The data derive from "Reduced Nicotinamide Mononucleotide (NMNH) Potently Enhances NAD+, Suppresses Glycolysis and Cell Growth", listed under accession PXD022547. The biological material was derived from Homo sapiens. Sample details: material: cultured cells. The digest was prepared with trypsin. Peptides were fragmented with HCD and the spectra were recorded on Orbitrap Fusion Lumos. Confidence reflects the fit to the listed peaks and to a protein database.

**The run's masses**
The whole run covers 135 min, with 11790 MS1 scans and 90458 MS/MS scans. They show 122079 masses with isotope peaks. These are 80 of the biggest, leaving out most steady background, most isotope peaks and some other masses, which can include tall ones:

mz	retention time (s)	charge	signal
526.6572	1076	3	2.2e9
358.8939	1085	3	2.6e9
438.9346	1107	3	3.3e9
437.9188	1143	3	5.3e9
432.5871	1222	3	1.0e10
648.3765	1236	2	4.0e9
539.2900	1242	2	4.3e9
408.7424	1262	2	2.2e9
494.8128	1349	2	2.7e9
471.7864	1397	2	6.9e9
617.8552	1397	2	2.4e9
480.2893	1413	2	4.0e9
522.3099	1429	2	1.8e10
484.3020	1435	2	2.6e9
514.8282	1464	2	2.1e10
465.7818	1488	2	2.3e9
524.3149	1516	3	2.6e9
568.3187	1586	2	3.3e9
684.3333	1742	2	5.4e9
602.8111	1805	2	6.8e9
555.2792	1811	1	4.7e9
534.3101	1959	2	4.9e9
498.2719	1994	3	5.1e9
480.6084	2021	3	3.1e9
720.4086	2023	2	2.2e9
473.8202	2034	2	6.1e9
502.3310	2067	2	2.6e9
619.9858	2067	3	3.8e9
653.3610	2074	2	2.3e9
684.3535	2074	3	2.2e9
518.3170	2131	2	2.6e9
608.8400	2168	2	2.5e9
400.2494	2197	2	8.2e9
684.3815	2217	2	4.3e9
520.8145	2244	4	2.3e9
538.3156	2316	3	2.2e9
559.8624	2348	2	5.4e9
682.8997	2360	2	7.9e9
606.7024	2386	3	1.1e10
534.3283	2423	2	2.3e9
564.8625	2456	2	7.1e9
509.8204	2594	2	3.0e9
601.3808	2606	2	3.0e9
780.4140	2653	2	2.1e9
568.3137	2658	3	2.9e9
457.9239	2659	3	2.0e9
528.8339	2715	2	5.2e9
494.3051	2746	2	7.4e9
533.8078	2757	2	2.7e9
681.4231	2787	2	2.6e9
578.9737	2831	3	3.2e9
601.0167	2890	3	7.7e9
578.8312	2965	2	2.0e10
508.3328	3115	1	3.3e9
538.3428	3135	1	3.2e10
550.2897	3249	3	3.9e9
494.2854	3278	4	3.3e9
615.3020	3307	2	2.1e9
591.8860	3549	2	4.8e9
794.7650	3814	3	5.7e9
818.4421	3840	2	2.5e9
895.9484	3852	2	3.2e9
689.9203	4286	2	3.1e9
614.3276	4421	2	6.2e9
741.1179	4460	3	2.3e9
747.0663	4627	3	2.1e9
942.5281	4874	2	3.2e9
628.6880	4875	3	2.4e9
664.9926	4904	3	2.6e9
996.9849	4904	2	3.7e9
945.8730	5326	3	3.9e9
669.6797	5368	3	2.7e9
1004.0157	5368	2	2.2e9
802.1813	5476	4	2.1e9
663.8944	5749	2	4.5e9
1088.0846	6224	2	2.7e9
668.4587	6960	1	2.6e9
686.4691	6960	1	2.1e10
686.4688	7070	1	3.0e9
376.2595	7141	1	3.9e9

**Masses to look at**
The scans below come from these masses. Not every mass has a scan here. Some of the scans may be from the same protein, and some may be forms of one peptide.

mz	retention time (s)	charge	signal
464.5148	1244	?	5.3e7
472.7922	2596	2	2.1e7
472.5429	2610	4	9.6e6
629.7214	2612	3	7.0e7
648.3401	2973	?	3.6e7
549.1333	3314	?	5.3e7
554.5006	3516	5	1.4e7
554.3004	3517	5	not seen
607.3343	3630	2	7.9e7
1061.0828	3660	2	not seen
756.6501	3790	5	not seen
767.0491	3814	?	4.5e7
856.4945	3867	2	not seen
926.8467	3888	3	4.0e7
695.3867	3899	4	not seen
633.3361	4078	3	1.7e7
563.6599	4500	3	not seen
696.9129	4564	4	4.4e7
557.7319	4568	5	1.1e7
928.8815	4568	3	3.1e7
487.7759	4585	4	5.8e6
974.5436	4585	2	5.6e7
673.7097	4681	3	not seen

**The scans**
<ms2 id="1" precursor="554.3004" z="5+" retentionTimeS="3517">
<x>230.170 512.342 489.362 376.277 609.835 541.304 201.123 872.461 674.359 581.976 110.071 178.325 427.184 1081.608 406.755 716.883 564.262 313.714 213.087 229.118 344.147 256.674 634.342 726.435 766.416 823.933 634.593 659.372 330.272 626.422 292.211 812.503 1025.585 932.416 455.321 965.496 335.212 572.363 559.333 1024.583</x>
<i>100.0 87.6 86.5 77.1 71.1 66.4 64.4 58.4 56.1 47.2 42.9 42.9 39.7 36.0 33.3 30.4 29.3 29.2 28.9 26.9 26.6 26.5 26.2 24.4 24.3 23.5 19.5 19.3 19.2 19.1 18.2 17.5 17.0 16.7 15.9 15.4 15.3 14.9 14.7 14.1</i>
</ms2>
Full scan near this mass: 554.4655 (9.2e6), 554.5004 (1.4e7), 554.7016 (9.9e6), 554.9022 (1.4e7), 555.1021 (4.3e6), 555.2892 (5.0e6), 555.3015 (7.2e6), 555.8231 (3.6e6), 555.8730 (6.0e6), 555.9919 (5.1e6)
Fragment annotation: 376.277 [y1 +K[TMT6plex]], 489.362 [y2 +L], 626.422 [y3 +H], 313.714 [y3^2], 812.503 [y4 +W], 406.755 [y4^2], 1081.608 [y7 +GPD], 541.304 [y7^2], 609.835 [y8^2 +H], 659.372 [y9^2 +V], 716.883 [y10^2 +D], 766.416 [y11^2 +V], 823.933 [y12^2 +D], 512.342 [b3 +GPK[TMT6plex]], 256.674 [b3^2], 726.435 [b5 +VD], 872.461 [b15^2], 581.976 [b15^3], 201.123 [DI-CO internal], 213.087 [PD internal], 229.118 [DI internal], 427.184 [PDVD internal], 455.321 [PK[TMT6plex] internal], 572.363 [K[TMT6plex]VD internal], 110.071 [Imm-H], 230.170 [whole tag]
Top hit: GPK[TMT6plex]VDINAPDVDVHGPDWHLK[TMT6plex] - 90%
Source protein: Neuroblast differentiation-associated protein AHNAK (AHNAK, Q09666)

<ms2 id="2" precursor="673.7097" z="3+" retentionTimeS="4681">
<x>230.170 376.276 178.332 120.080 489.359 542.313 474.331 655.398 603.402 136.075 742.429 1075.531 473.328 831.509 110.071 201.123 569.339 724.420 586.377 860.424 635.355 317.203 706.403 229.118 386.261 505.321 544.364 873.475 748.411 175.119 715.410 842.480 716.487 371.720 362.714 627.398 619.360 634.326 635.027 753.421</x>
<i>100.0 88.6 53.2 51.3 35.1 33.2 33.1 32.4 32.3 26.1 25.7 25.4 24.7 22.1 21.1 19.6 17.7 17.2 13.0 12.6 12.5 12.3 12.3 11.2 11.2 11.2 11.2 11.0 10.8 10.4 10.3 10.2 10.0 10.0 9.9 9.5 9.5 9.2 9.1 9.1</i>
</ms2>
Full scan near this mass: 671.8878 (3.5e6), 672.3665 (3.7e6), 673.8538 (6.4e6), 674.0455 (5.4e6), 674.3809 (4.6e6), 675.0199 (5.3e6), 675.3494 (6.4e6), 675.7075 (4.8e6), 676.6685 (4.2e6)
Fragment annotation: 376.276 [y1 +K[TMT6plex]], 489.359 [y2 +L], 603.402 [y3 +N], 716.487 [y4 +L], 831.509 [y5 +D], 317.203 [b1 +[TMT6plex]-S], 542.313 [b3 +PQ], 655.398 [b4 +I], 742.429 [b5 +S], 873.475 [b6 +M], 1075.531 [b8 +SD], 586.377 [y3-NH3], 724.420 [b5-H2O], 386.261 [a2], 201.123 [IS internal], 229.118 [DI internal], 230.170 [whole tag]
Top hit: [TMT6plex]-SPQISMSDIDLNLK[TMT6plex] - 99%
Source protein: Neuroblast differentiation-associated protein AHNAK (AHNAK, Q09666)

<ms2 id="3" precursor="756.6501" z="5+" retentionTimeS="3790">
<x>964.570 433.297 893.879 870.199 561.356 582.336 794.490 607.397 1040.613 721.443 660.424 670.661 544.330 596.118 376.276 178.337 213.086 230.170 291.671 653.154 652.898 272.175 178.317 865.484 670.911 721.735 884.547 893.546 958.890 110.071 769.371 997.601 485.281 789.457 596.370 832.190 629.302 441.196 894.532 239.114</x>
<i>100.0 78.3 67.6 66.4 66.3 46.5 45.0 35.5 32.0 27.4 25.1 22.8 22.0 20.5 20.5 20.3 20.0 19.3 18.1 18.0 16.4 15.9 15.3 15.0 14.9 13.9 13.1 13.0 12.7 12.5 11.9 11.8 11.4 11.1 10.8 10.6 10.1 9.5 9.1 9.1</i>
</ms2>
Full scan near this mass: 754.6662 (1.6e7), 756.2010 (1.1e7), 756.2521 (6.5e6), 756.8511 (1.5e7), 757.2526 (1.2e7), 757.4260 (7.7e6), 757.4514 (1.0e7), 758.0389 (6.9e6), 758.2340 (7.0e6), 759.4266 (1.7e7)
Fragment annotation: 376.276 [y1 +K[TMT6plex]], 433.297 [y2 +G], 561.356 [y3 +Q], 660.424 [y4 +V], 607.397 [b5^2], 794.490 [b14^3], 832.190 [b15^3 +I], 870.199 [b16^3 +N], 893.879 [b17^3 +A], 964.570 [b19^3 +PD], 997.601 [b20^3 +V], 1040.613 [b21^3 +E], 544.330 [y3-NH3], 213.086 [PD internal], 441.196 [PDID internal], 230.170 [whole tag]
Top hit: [TMT6plex]-GK[TMT6plex]K[TMT6plex]PDIDITGPK[TMT6plex]VDINAPDVEVQGK[TMT6plex] - 99%
Source protein: Neuroblast differentiation-associated protein AHNAK (AHNAK, Q09666)

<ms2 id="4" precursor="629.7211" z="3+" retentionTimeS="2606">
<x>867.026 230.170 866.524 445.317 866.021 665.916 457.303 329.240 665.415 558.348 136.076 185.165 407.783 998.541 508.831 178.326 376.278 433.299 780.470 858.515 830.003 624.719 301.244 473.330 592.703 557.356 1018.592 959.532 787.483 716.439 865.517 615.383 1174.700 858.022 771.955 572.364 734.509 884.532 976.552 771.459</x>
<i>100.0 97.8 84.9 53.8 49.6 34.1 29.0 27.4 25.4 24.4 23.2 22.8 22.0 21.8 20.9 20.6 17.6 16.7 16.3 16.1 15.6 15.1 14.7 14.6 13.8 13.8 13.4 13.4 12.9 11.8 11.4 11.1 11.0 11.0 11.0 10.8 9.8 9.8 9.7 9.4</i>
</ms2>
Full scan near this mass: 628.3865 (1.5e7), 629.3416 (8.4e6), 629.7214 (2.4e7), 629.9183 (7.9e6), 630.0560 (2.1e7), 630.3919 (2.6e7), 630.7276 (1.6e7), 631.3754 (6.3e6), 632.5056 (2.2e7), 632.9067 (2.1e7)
Fragment annotation: 376.278 [y1 +K[TMT6plex]], 433.299 [y2 +G], 445.317 [y4^2 +VK[TMT6plex]], 665.415 [y8^2], 329.240 [b1 +[TMT6plex]-V], 457.303 [b2 +Q], 558.348 [b3 +T], 998.541 [b7], 771.459 [y10-NH3^2], 301.244 [a1], 572.364 [DVK[TMT6plex] internal], 230.170 [whole tag], 665.916 [y8^2+i], 771.955 [y10-NH3^2+i]
Top hit: [TMT6plex]-VQTPEVDVK[TMT6plex]GK[TMT6plex] - 99%
Source protein: Neuroblast differentiation-associated protein AHNAK (AHNAK, Q09666)

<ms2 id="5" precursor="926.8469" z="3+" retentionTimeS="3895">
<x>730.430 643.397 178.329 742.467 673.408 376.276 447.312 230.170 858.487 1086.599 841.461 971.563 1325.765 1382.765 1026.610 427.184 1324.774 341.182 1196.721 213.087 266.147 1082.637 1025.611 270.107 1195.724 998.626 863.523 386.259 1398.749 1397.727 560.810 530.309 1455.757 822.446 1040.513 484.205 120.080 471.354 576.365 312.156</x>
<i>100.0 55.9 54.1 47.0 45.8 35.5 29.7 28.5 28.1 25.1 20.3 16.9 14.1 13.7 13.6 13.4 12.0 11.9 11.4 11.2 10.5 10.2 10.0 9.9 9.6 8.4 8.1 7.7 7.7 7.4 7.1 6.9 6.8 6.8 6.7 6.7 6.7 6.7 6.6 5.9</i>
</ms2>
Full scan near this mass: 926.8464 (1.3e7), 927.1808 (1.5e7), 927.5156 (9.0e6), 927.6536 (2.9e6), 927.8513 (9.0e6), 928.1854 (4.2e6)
Fragment annotation: 376.276 [y1 +K[TMT6plex]], 447.312 [y2 +A], 673.408 [y4 +PE], 730.430 [y5 +G], 858.487 [y6 +Q], 971.563 [y7 +L], 1086.599 [y8 +D], 643.397 [b4], 742.467 [b5 +V], 1025.611 [b8 +PSV], 1082.637 [b9 +G], 1195.724 [b10 +L], 1324.774 [b11 +E], 841.461 [y6-NH3], 213.087 [PD internal], 270.107 [GPD internal], 312.156 [DVP internal], 341.182 [PSVG internal], 427.184 [PDVD internal], 530.309 [K[TMT6plex]GD internal], 230.170 [whole tag], 1196.721 [b10+i]
Top hit: IK[TMT6plex]GDVPSVGLEGPDVDLQGPEAK[TMT6plex] - 99%
Source protein: Neuroblast differentiation-associated protein AHNAK (AHNAK, Q09666)

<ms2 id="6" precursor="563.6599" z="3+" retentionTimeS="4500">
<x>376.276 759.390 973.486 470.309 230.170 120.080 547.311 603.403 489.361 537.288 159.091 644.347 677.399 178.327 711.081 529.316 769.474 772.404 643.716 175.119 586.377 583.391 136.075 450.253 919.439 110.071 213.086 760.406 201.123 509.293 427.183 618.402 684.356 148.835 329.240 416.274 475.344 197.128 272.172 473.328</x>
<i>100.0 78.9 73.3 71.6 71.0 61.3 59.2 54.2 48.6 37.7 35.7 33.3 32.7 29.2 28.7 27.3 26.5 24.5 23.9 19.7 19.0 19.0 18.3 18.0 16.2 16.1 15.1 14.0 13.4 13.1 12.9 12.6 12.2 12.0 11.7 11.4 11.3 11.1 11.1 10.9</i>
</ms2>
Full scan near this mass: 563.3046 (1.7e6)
Fragment annotation: 376.276 [y1 +K[TMT6plex]], 489.361 [y2 +L], 603.403 [y3 +N], 329.240 [b1 +[TMT6plex]-V], 416.274 [b2 +S], 547.311 [b3 +M], 759.390 [b5 +PD], 973.486 [b7 +VD], 586.377 [y3-NH3], 427.183 [PDVD internal], 230.170 [whole tag]
Top hit: [TMT6plex]-VSMPDVDLNLK[TMT6plex] - 99%
Source protein: Neuroblast differentiation-associated protein AHNAK (AHNAK, Q09666)

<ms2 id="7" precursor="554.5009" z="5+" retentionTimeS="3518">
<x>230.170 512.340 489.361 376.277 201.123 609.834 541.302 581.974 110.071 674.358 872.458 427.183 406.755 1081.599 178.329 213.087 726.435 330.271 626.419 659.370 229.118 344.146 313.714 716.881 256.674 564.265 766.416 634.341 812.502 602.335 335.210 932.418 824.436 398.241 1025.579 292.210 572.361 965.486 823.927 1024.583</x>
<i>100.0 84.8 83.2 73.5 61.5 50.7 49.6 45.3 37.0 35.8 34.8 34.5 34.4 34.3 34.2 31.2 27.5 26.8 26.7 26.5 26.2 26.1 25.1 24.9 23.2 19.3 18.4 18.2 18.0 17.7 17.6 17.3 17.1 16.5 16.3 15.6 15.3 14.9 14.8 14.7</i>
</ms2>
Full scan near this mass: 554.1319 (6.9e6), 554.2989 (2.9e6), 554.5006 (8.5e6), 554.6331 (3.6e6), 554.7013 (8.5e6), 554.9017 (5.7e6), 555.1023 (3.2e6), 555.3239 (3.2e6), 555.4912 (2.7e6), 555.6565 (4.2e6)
Fragment annotation: 376.277 [y1 +K[TMT6plex]], 489.361 [y2 +L], 626.419 [y3 +H], 313.714 [y3^2], 812.502 [y4 +W], 406.755 [y4^2], 1024.583 [y6 +PD], 1081.599 [y7 +G], 541.302 [y7^2], 609.834 [y8^2 +H], 659.370 [y9^2 +V], 716.881 [y10^2 +D], 766.416 [y11^2 +V], 823.927 [y12^2 +D], 872.458 [y13^2 +P], 581.974 [y13^3], 965.486 [y15^2 +DA], 512.340 [b3 +GPK[TMT6plex]], 256.674 [b3^2], 726.435 [b5 +VD], 1025.579 [b8 +IDA], 398.241 [y4-NH3^2], 201.123 [DI-CO internal], 213.087 [PD internal], 229.118 [DI internal], 344.146 [DID internal], 427.183 [PDVD internal], 572.361 [K[TMT6plex]VD internal], 110.071 [Imm-H], 230.170 [whole tag], 824.436 [y12^2+i]
Top hit: GPK[TMT6plex]VDIDAPDVDVHGPDWHLK[TMT6plex] - 99%
Source protein: Neuroblast differentiation-associated protein AHNAK (AHNAK, Q09666)

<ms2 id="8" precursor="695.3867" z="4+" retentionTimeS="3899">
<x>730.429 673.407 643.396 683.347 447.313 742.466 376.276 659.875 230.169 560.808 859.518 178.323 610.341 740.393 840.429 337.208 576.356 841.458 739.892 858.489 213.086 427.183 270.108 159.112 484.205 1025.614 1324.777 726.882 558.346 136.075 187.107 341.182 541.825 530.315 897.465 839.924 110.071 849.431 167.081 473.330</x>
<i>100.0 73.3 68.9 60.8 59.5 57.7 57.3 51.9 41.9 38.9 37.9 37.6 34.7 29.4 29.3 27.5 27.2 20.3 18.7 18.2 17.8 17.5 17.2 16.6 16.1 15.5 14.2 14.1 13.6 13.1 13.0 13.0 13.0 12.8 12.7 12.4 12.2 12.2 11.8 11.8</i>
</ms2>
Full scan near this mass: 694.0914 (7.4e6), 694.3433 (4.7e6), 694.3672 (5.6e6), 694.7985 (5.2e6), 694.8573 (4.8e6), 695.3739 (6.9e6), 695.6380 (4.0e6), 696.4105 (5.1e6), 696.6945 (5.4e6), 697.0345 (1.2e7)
The same neutral mass as scan 5, in a different charge state and at about the same time. Recurring here: scan 5's b5, b8, b11, y1, y2, y4, y5 and y6.
Fragment annotation: 376.276 [y1 +K[TMT6plex]], 447.313 [y2 +A], 576.356 [y3 +E], 673.407 [y4 +P], 337.208 [y4^2], 730.429 [y5 +G], 858.489 [y6 +Q], 643.396 [b4], 742.466 [b5 +V], 1025.614 [b8 +PSV], 541.825 [b9^2 +G], 1324.777 [b11 +LE], 558.346 [y3-H2O], 841.458 [y6-NH3], 159.112 [SV-CO internal], 187.107 [SV internal], 213.086 [PD internal], 270.108 [GPD internal], 341.182 [PSVG internal], 427.183 [PDVD internal], 530.315 [K[TMT6plex]GD internal], 230.169 [whole tag]
Top hit: IK[TMT6plex]GDVPSVGLEGPDVDLQGPEAK[TMT6plex] - 99%
Source protein: Neuroblast differentiation-associated protein AHNAK (AHNAK, Q09666)

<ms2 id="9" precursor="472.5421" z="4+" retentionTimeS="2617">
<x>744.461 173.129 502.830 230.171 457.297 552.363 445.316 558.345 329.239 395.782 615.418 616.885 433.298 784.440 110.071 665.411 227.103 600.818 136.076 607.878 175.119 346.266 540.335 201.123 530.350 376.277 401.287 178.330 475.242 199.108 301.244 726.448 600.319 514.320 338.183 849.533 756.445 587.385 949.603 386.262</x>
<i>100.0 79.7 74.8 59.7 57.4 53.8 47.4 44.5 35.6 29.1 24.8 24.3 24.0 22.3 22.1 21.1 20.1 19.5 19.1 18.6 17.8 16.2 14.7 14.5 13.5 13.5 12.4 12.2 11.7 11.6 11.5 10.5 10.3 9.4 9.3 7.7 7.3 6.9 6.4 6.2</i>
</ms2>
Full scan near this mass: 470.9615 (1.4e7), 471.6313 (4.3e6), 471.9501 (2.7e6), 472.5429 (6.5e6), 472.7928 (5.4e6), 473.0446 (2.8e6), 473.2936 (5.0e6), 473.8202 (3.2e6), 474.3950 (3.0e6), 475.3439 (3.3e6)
Same neutral mass as scan 4, at another charge and at about the same time. The peaks in common include that scan's b1, b2, b3, y1, y2, y4^2 and y8^2.
Fragment annotation: 376.277 [y1 +K[TMT6plex]], 433.298 [y2 +G], 395.782 [y3^2 +K[TMT6plex]], 445.316 [y4^2 +V], 502.830 [y5^2 +D], 552.363 [y6^2 +V], 616.885 [y7^2 +E], 665.411 [y8^2 +P], 329.239 [b1 +[TMT6plex]-V], 457.297 [b2 +Q], 558.345 [b3 +T], 784.440 [b5 +PE], 756.445 [b10^2], 607.878 [y7-H2O^2], 540.335 [b3-H2O], 301.244 [a1], 530.350 [a3], 199.108 [TP internal], 227.103 [PE internal], 230.171 [whole tag]
Top hit: [TMT6plex]-VQTPEVDVK[TMT6plex]GK[TMT6plex] - 99%
Source protein: Neuroblast differentiation-associated protein AHNAK (AHNAK, Q09666)

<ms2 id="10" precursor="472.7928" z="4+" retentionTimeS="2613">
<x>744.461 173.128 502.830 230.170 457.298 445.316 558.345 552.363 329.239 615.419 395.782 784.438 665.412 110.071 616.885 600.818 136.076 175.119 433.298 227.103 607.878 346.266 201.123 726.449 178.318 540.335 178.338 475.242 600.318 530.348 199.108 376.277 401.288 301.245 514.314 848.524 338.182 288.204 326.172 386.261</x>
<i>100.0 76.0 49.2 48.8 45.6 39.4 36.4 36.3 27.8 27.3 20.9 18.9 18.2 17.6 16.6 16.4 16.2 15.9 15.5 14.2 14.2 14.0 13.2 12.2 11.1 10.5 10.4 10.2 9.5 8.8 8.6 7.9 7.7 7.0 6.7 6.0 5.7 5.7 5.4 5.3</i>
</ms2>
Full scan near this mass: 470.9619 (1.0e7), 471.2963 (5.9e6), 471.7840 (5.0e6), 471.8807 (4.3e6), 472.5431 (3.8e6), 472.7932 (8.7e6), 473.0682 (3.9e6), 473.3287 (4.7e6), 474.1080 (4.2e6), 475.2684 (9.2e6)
Fragment annotation: 376.277 [y1 +K[TMT6plex]], 433.298 [y2 +G], 395.782 [y3^2 +K[TMT6plex]], 445.316 [y4^2 +V], 502.830 [y5^2 +D], 552.363 [y6^2 +V], 616.885 [y7^2 +E], 665.412 [y8^2 +P], 329.239 [b1 +[TMT6plex]-V], 457.298 [b2 +Q], 558.345 [b3 +T], 784.438 [b5 +PE], 607.878 [y7-H2O^2], 540.335 [b3-H2O], 301.245 [a1], 530.348 [a3], 199.108 [TP internal], 227.103 [PE internal], 326.172 [PEV internal], 230.170 [whole tag]
Top hit: [TMT6plex]-VQTPEVDVK[TMT6plex]GK[TMT6plex] isolated at M+1 - 99%
Source protein: Neuroblast differentiation-associated protein AHNAK (AHNAK, Q09666)

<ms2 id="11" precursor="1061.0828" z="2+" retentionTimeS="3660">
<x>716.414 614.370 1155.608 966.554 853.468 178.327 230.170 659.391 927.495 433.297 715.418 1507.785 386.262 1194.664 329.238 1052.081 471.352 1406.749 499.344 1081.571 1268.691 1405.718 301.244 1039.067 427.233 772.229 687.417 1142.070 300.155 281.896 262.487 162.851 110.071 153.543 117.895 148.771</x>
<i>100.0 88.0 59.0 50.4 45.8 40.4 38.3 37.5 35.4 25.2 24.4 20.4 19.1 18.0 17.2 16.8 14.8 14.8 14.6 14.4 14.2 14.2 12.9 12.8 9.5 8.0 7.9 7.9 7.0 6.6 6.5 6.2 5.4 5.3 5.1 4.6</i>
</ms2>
Fragment annotation: 433.297 [y2 +GK[TMT6plex]], 659.391 [y4 +PE], 716.414 [y5 +G], 853.468 [y6 +H], 966.554 [y7 +I], 1194.664 [y9 +ID], 1406.749 [y11 +PD], 1507.785 [y12 +T], 329.238 [b1 +[TMT6plex]-V], 386.262 [b2 +G], 499.344 [b3 +I], 614.370 [b4 +D], 715.418 [b5 +T], 927.495 [b7 +PD], 1155.608 [b9 +ID], 1268.691 [b10 +I], 301.244 [a1], 471.352 [a3], 1052.081 [precursor-H2O^2], 110.071 [Imm-H], 230.170 [whole tag]
Top hit: [TMT6plex]-VGIDTPDIDIHGPEGK[TMT6plex] - 99%
Source protein: Neuroblast differentiation-associated protein AHNAK (AHNAK, Q09666)

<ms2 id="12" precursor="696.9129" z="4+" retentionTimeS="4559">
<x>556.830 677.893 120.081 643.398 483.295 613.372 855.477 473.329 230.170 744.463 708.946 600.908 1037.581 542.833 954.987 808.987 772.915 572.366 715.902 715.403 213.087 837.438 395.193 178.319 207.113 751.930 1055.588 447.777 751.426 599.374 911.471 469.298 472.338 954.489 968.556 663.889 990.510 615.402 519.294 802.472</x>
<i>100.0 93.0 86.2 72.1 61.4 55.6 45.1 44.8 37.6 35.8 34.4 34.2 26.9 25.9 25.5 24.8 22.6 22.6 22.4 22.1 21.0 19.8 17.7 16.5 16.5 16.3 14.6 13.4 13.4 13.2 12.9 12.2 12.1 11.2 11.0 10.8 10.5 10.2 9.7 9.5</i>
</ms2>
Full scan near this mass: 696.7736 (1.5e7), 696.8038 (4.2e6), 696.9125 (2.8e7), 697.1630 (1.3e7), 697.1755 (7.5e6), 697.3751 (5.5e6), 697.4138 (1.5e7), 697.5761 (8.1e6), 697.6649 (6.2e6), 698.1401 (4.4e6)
Fragment annotation: 473.329 [y2 +PK[TMT6plex]], 472.338 [y4^2 +K[TMT6plex]L], 600.908 [y7^2 +GSI], 708.946 [y9^2 +SE], 744.463 [y10^2 +A], 808.987 [y11^2 +E], 572.366 [b4], 643.398 [b5 +A], 855.477 [b7 +PD], 968.556 [b8 +L], 1055.588 [b9 +S], 1037.581 [b9-H2O], 615.402 [a5], 230.170 [whole tag]
Top hit: [TMT6plex]-VSVGAPDLSLEASEGSIK[TMT6plex]LPK[TMT6plex] - 99%
Source protein: Neuroblast differentiation-associated protein AHNAK (AHNAK, Q09666)

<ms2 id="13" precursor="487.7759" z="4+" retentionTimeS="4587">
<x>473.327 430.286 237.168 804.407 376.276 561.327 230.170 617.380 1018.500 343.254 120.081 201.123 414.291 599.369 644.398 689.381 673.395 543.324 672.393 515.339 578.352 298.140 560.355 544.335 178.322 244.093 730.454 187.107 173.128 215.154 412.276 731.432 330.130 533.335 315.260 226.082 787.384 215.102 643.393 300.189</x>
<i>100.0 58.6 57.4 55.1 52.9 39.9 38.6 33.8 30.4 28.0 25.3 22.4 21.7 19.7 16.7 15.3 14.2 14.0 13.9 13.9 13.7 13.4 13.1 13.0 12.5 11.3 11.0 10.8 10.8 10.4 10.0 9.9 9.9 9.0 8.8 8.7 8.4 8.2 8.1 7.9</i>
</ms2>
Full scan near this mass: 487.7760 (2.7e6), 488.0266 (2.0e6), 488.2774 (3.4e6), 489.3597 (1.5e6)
Fragment annotation: 376.276 [y1 +K[TMT6plex]], 473.327 [y2 +P], 237.168 [y2^2], 560.355 [y3 +S], 617.380 [y4 +G], 730.454 [y5 +L], 343.254 [b1 +[TMT6plex]-I], 430.286 [b2 +S], 561.327 [b3 +M], 689.381 [b4 +Q], 804.407 [b5 +D], 1018.500 [b7 +VD], 599.369 [y4-H2O], 300.189 [y4-H2O^2], 412.276 [b2-H2O], 543.324 [b3-H2O], 787.384 [b5-NH3], 315.260 [a1], 533.335 [a3], 173.128 [LS-CO internal], 187.107 [DV-CO internal], 201.123 [LS internal], 215.102 [DV internal], 244.093 [QD internal], 330.130 [DVD internal], 230.170 [whole tag]
Top hit: [TMT6plex]-ISMQDVDLSLGSPK[TMT6plex] - 99%
Source protein: Neuroblast differentiation-associated protein AHNAK (AHNAK, Q09666)

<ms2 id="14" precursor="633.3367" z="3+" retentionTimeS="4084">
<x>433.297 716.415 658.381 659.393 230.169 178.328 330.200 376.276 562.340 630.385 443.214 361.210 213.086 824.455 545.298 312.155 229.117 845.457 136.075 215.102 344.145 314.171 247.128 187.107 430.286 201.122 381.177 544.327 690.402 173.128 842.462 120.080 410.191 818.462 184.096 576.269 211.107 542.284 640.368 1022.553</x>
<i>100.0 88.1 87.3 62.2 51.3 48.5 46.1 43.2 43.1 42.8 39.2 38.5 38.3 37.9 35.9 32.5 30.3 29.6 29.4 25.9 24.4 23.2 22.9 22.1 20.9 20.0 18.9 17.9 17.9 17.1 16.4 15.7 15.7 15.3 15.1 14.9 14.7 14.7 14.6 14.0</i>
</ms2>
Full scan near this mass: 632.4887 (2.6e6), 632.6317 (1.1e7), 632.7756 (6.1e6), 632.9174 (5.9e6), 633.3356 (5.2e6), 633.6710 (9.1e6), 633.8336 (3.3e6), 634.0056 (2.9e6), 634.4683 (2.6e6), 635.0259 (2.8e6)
Fragment annotation: 376.276 [y1 +K[TMT6plex]], 433.297 [y2 +G], 562.340 [y3 +E], 659.393 [y4 +P], 330.200 [y4^2], 716.415 [y5 +G], 845.457 [y6 +E], 215.102 [b2 +VD], 314.171 [b3 +V], 443.214 [b4 +E], 542.284 [b5 +V], 544.327 [y3-H2O], 187.107 [a2], 173.128 [SL-CO internal], 201.122 [SL internal], 211.107 [VE-H2O internal], 213.086 [PD internal], 229.117 [VE internal], 312.155 [VPD internal], 344.145 [DVE internal], 230.169 [whole tag]
Top hit: VDVEVPDVSLEGPEGK[TMT6plex] - 99%
Source protein: Neuroblast differentiation-associated protein AHNAK (AHNAK, Q09666)

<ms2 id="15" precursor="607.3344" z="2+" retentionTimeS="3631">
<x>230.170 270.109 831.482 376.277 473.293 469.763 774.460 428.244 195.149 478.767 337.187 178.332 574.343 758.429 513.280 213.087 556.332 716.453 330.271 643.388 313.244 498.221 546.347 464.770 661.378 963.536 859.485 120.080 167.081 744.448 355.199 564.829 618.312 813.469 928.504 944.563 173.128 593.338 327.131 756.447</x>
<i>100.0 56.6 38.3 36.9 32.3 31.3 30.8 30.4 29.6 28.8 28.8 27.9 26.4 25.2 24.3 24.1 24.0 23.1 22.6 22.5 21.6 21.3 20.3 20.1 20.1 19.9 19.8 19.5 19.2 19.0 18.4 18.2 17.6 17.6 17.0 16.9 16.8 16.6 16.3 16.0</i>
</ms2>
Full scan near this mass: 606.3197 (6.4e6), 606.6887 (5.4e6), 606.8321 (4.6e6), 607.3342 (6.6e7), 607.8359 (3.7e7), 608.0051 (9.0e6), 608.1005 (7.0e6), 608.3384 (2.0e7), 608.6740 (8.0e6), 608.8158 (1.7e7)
Fragment annotation: 376.277 [y1 +K[TMT6plex]], 716.453 [y5], 831.482 [y6 +D], 498.221 [b5], 813.469 [y6-H2O], 230.170 [whole tag]
Top hit: GPEVDVSGPK[TMT6plex] - 55% or anything else - 45%
Source protein: Neuroblast differentiation-associated protein AHNAK (AHNAK, Q09666), if the peptide is right

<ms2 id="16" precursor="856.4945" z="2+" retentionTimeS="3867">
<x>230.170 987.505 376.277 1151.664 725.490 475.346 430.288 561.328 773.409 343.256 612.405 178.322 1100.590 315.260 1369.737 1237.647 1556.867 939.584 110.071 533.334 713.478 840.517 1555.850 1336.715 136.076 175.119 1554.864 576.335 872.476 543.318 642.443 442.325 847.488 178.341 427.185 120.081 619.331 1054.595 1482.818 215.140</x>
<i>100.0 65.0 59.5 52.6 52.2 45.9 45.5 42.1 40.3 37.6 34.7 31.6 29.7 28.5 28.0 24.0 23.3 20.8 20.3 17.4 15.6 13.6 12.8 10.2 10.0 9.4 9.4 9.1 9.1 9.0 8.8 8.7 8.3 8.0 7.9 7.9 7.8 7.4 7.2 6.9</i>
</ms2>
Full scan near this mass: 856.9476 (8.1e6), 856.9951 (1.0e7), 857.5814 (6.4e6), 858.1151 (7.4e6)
Fragment annotation: 376.277 [y1 +K[TMT6plex]], 475.346 [y2 +V], 612.405 [y3 +H], 725.490 [y4 +L], 840.517 [y5 +D], 939.584 [y6 +V], 1151.664 [y8 +PD], 576.335 [y8^2], 1369.737 [y10 +SM], 343.256 [b1 +[TMT6plex]-I], 430.288 [b2 +S], 561.328 [b3 +M], 773.409 [b5 +PD], 872.476 [b6 +V], 987.505 [b7 +D], 1100.590 [b8 +L], 1237.647 [b9 +H], 619.331 [b9^2], 1336.715 [b10 +V], 543.318 [b3-H2O], 315.260 [a1], 533.334 [a3], 847.488 [precursor-H2O^2], 427.185 [PDVD internal], 110.071 [Imm-H], 230.170 [whole tag]
Top hit: [TMT6plex]-ISMPDVDLHVK[TMT6plex] - 99%
Source protein: Neuroblast differentiation-associated protein AHNAK (AHNAK, Q09666)

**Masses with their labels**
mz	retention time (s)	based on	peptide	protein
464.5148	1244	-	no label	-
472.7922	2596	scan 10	[TMT6plex]-VQTPEVDVK[TMT6plex]GK[TMT6plex] isolated at M+1	AHNAK
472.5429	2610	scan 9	[TMT6plex]-VQTPEVDVK[TMT6plex]GK[TMT6plex]	AHNAK
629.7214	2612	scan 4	[TMT6plex]-VQTPEVDVK[TMT6plex]GK[TMT6plex]	AHNAK
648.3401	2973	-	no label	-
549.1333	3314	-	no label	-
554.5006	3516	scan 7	GPK[TMT6plex]VDIDAPDVDVHGPDWHLK[TMT6plex]	AHNAK
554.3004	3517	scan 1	GPK[TMT6plex]VDINAPDVDVHGPDWHLK[TMT6plex]	AHNAK
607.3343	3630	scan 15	GPEVDVSGPK[TMT6plex] (uncertain)	AHNAK, if the peptide is right
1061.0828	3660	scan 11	[TMT6plex]-VGIDTPDIDIHGPEGK[TMT6plex]	AHNAK
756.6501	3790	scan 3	[TMT6plex]-GK[TMT6plex]K[TMT6plex]PDIDITGPK[TMT6plex]VDINAPDVEVQGK[TMT6plex]	AHNAK
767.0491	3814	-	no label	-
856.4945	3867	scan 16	[TMT6plex]-ISMPDVDLHVK[TMT6plex]	AHNAK
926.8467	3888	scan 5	IK[TMT6plex]GDVPSVGLEGPDVDLQGPEAK[TMT6plex]	AHNAK
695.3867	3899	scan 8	IK[TMT6plex]GDVPSVGLEGPDVDLQGPEAK[TMT6plex]	AHNAK
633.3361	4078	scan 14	VDVEVPDVSLEGPEGK[TMT6plex]	AHNAK
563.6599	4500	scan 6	[TMT6plex]-VSMPDVDLNLK[TMT6plex]	AHNAK
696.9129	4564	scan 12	[TMT6plex]-VSVGAPDLSLEASEGSIK[TMT6plex]LPK[TMT6plex]	AHNAK
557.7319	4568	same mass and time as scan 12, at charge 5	[TMT6plex]-VSVGAPDLSLEASEGSIK[TMT6plex]LPK[TMT6plex]	AHNAK
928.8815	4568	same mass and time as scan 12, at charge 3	[TMT6plex]-VSVGAPDLSLEASEGSIK[TMT6plex]LPK[TMT6plex]	AHNAK
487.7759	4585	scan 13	[TMT6plex]-ISMQDVDLSLGSPK[TMT6plex]	AHNAK
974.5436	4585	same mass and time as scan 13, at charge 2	[TMT6plex]-ISMQDVDLSLGSPK[TMT6plex]	AHNAK
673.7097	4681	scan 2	[TMT6plex]-SPQISMSDIDLNLK[TMT6plex]	AHNAK

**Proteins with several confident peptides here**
- Scans 1, 2, 3, 4, 5, 6, 7, 8, 9, 10, 11, 12, 13, 14 and 16: 12 peptides of Neuroblast differentiation-associated protein AHNAK (AHNAK, Q09666). These scans cover residues 500-513, 697-707, 728-748, 1290-1305, 1781-1791, 3364-3397, 3581-3601, 4516-4529, 4560-4575, 5208-5230 and 5385-5405 of its 5890 residues. Scan 15 may belong here too.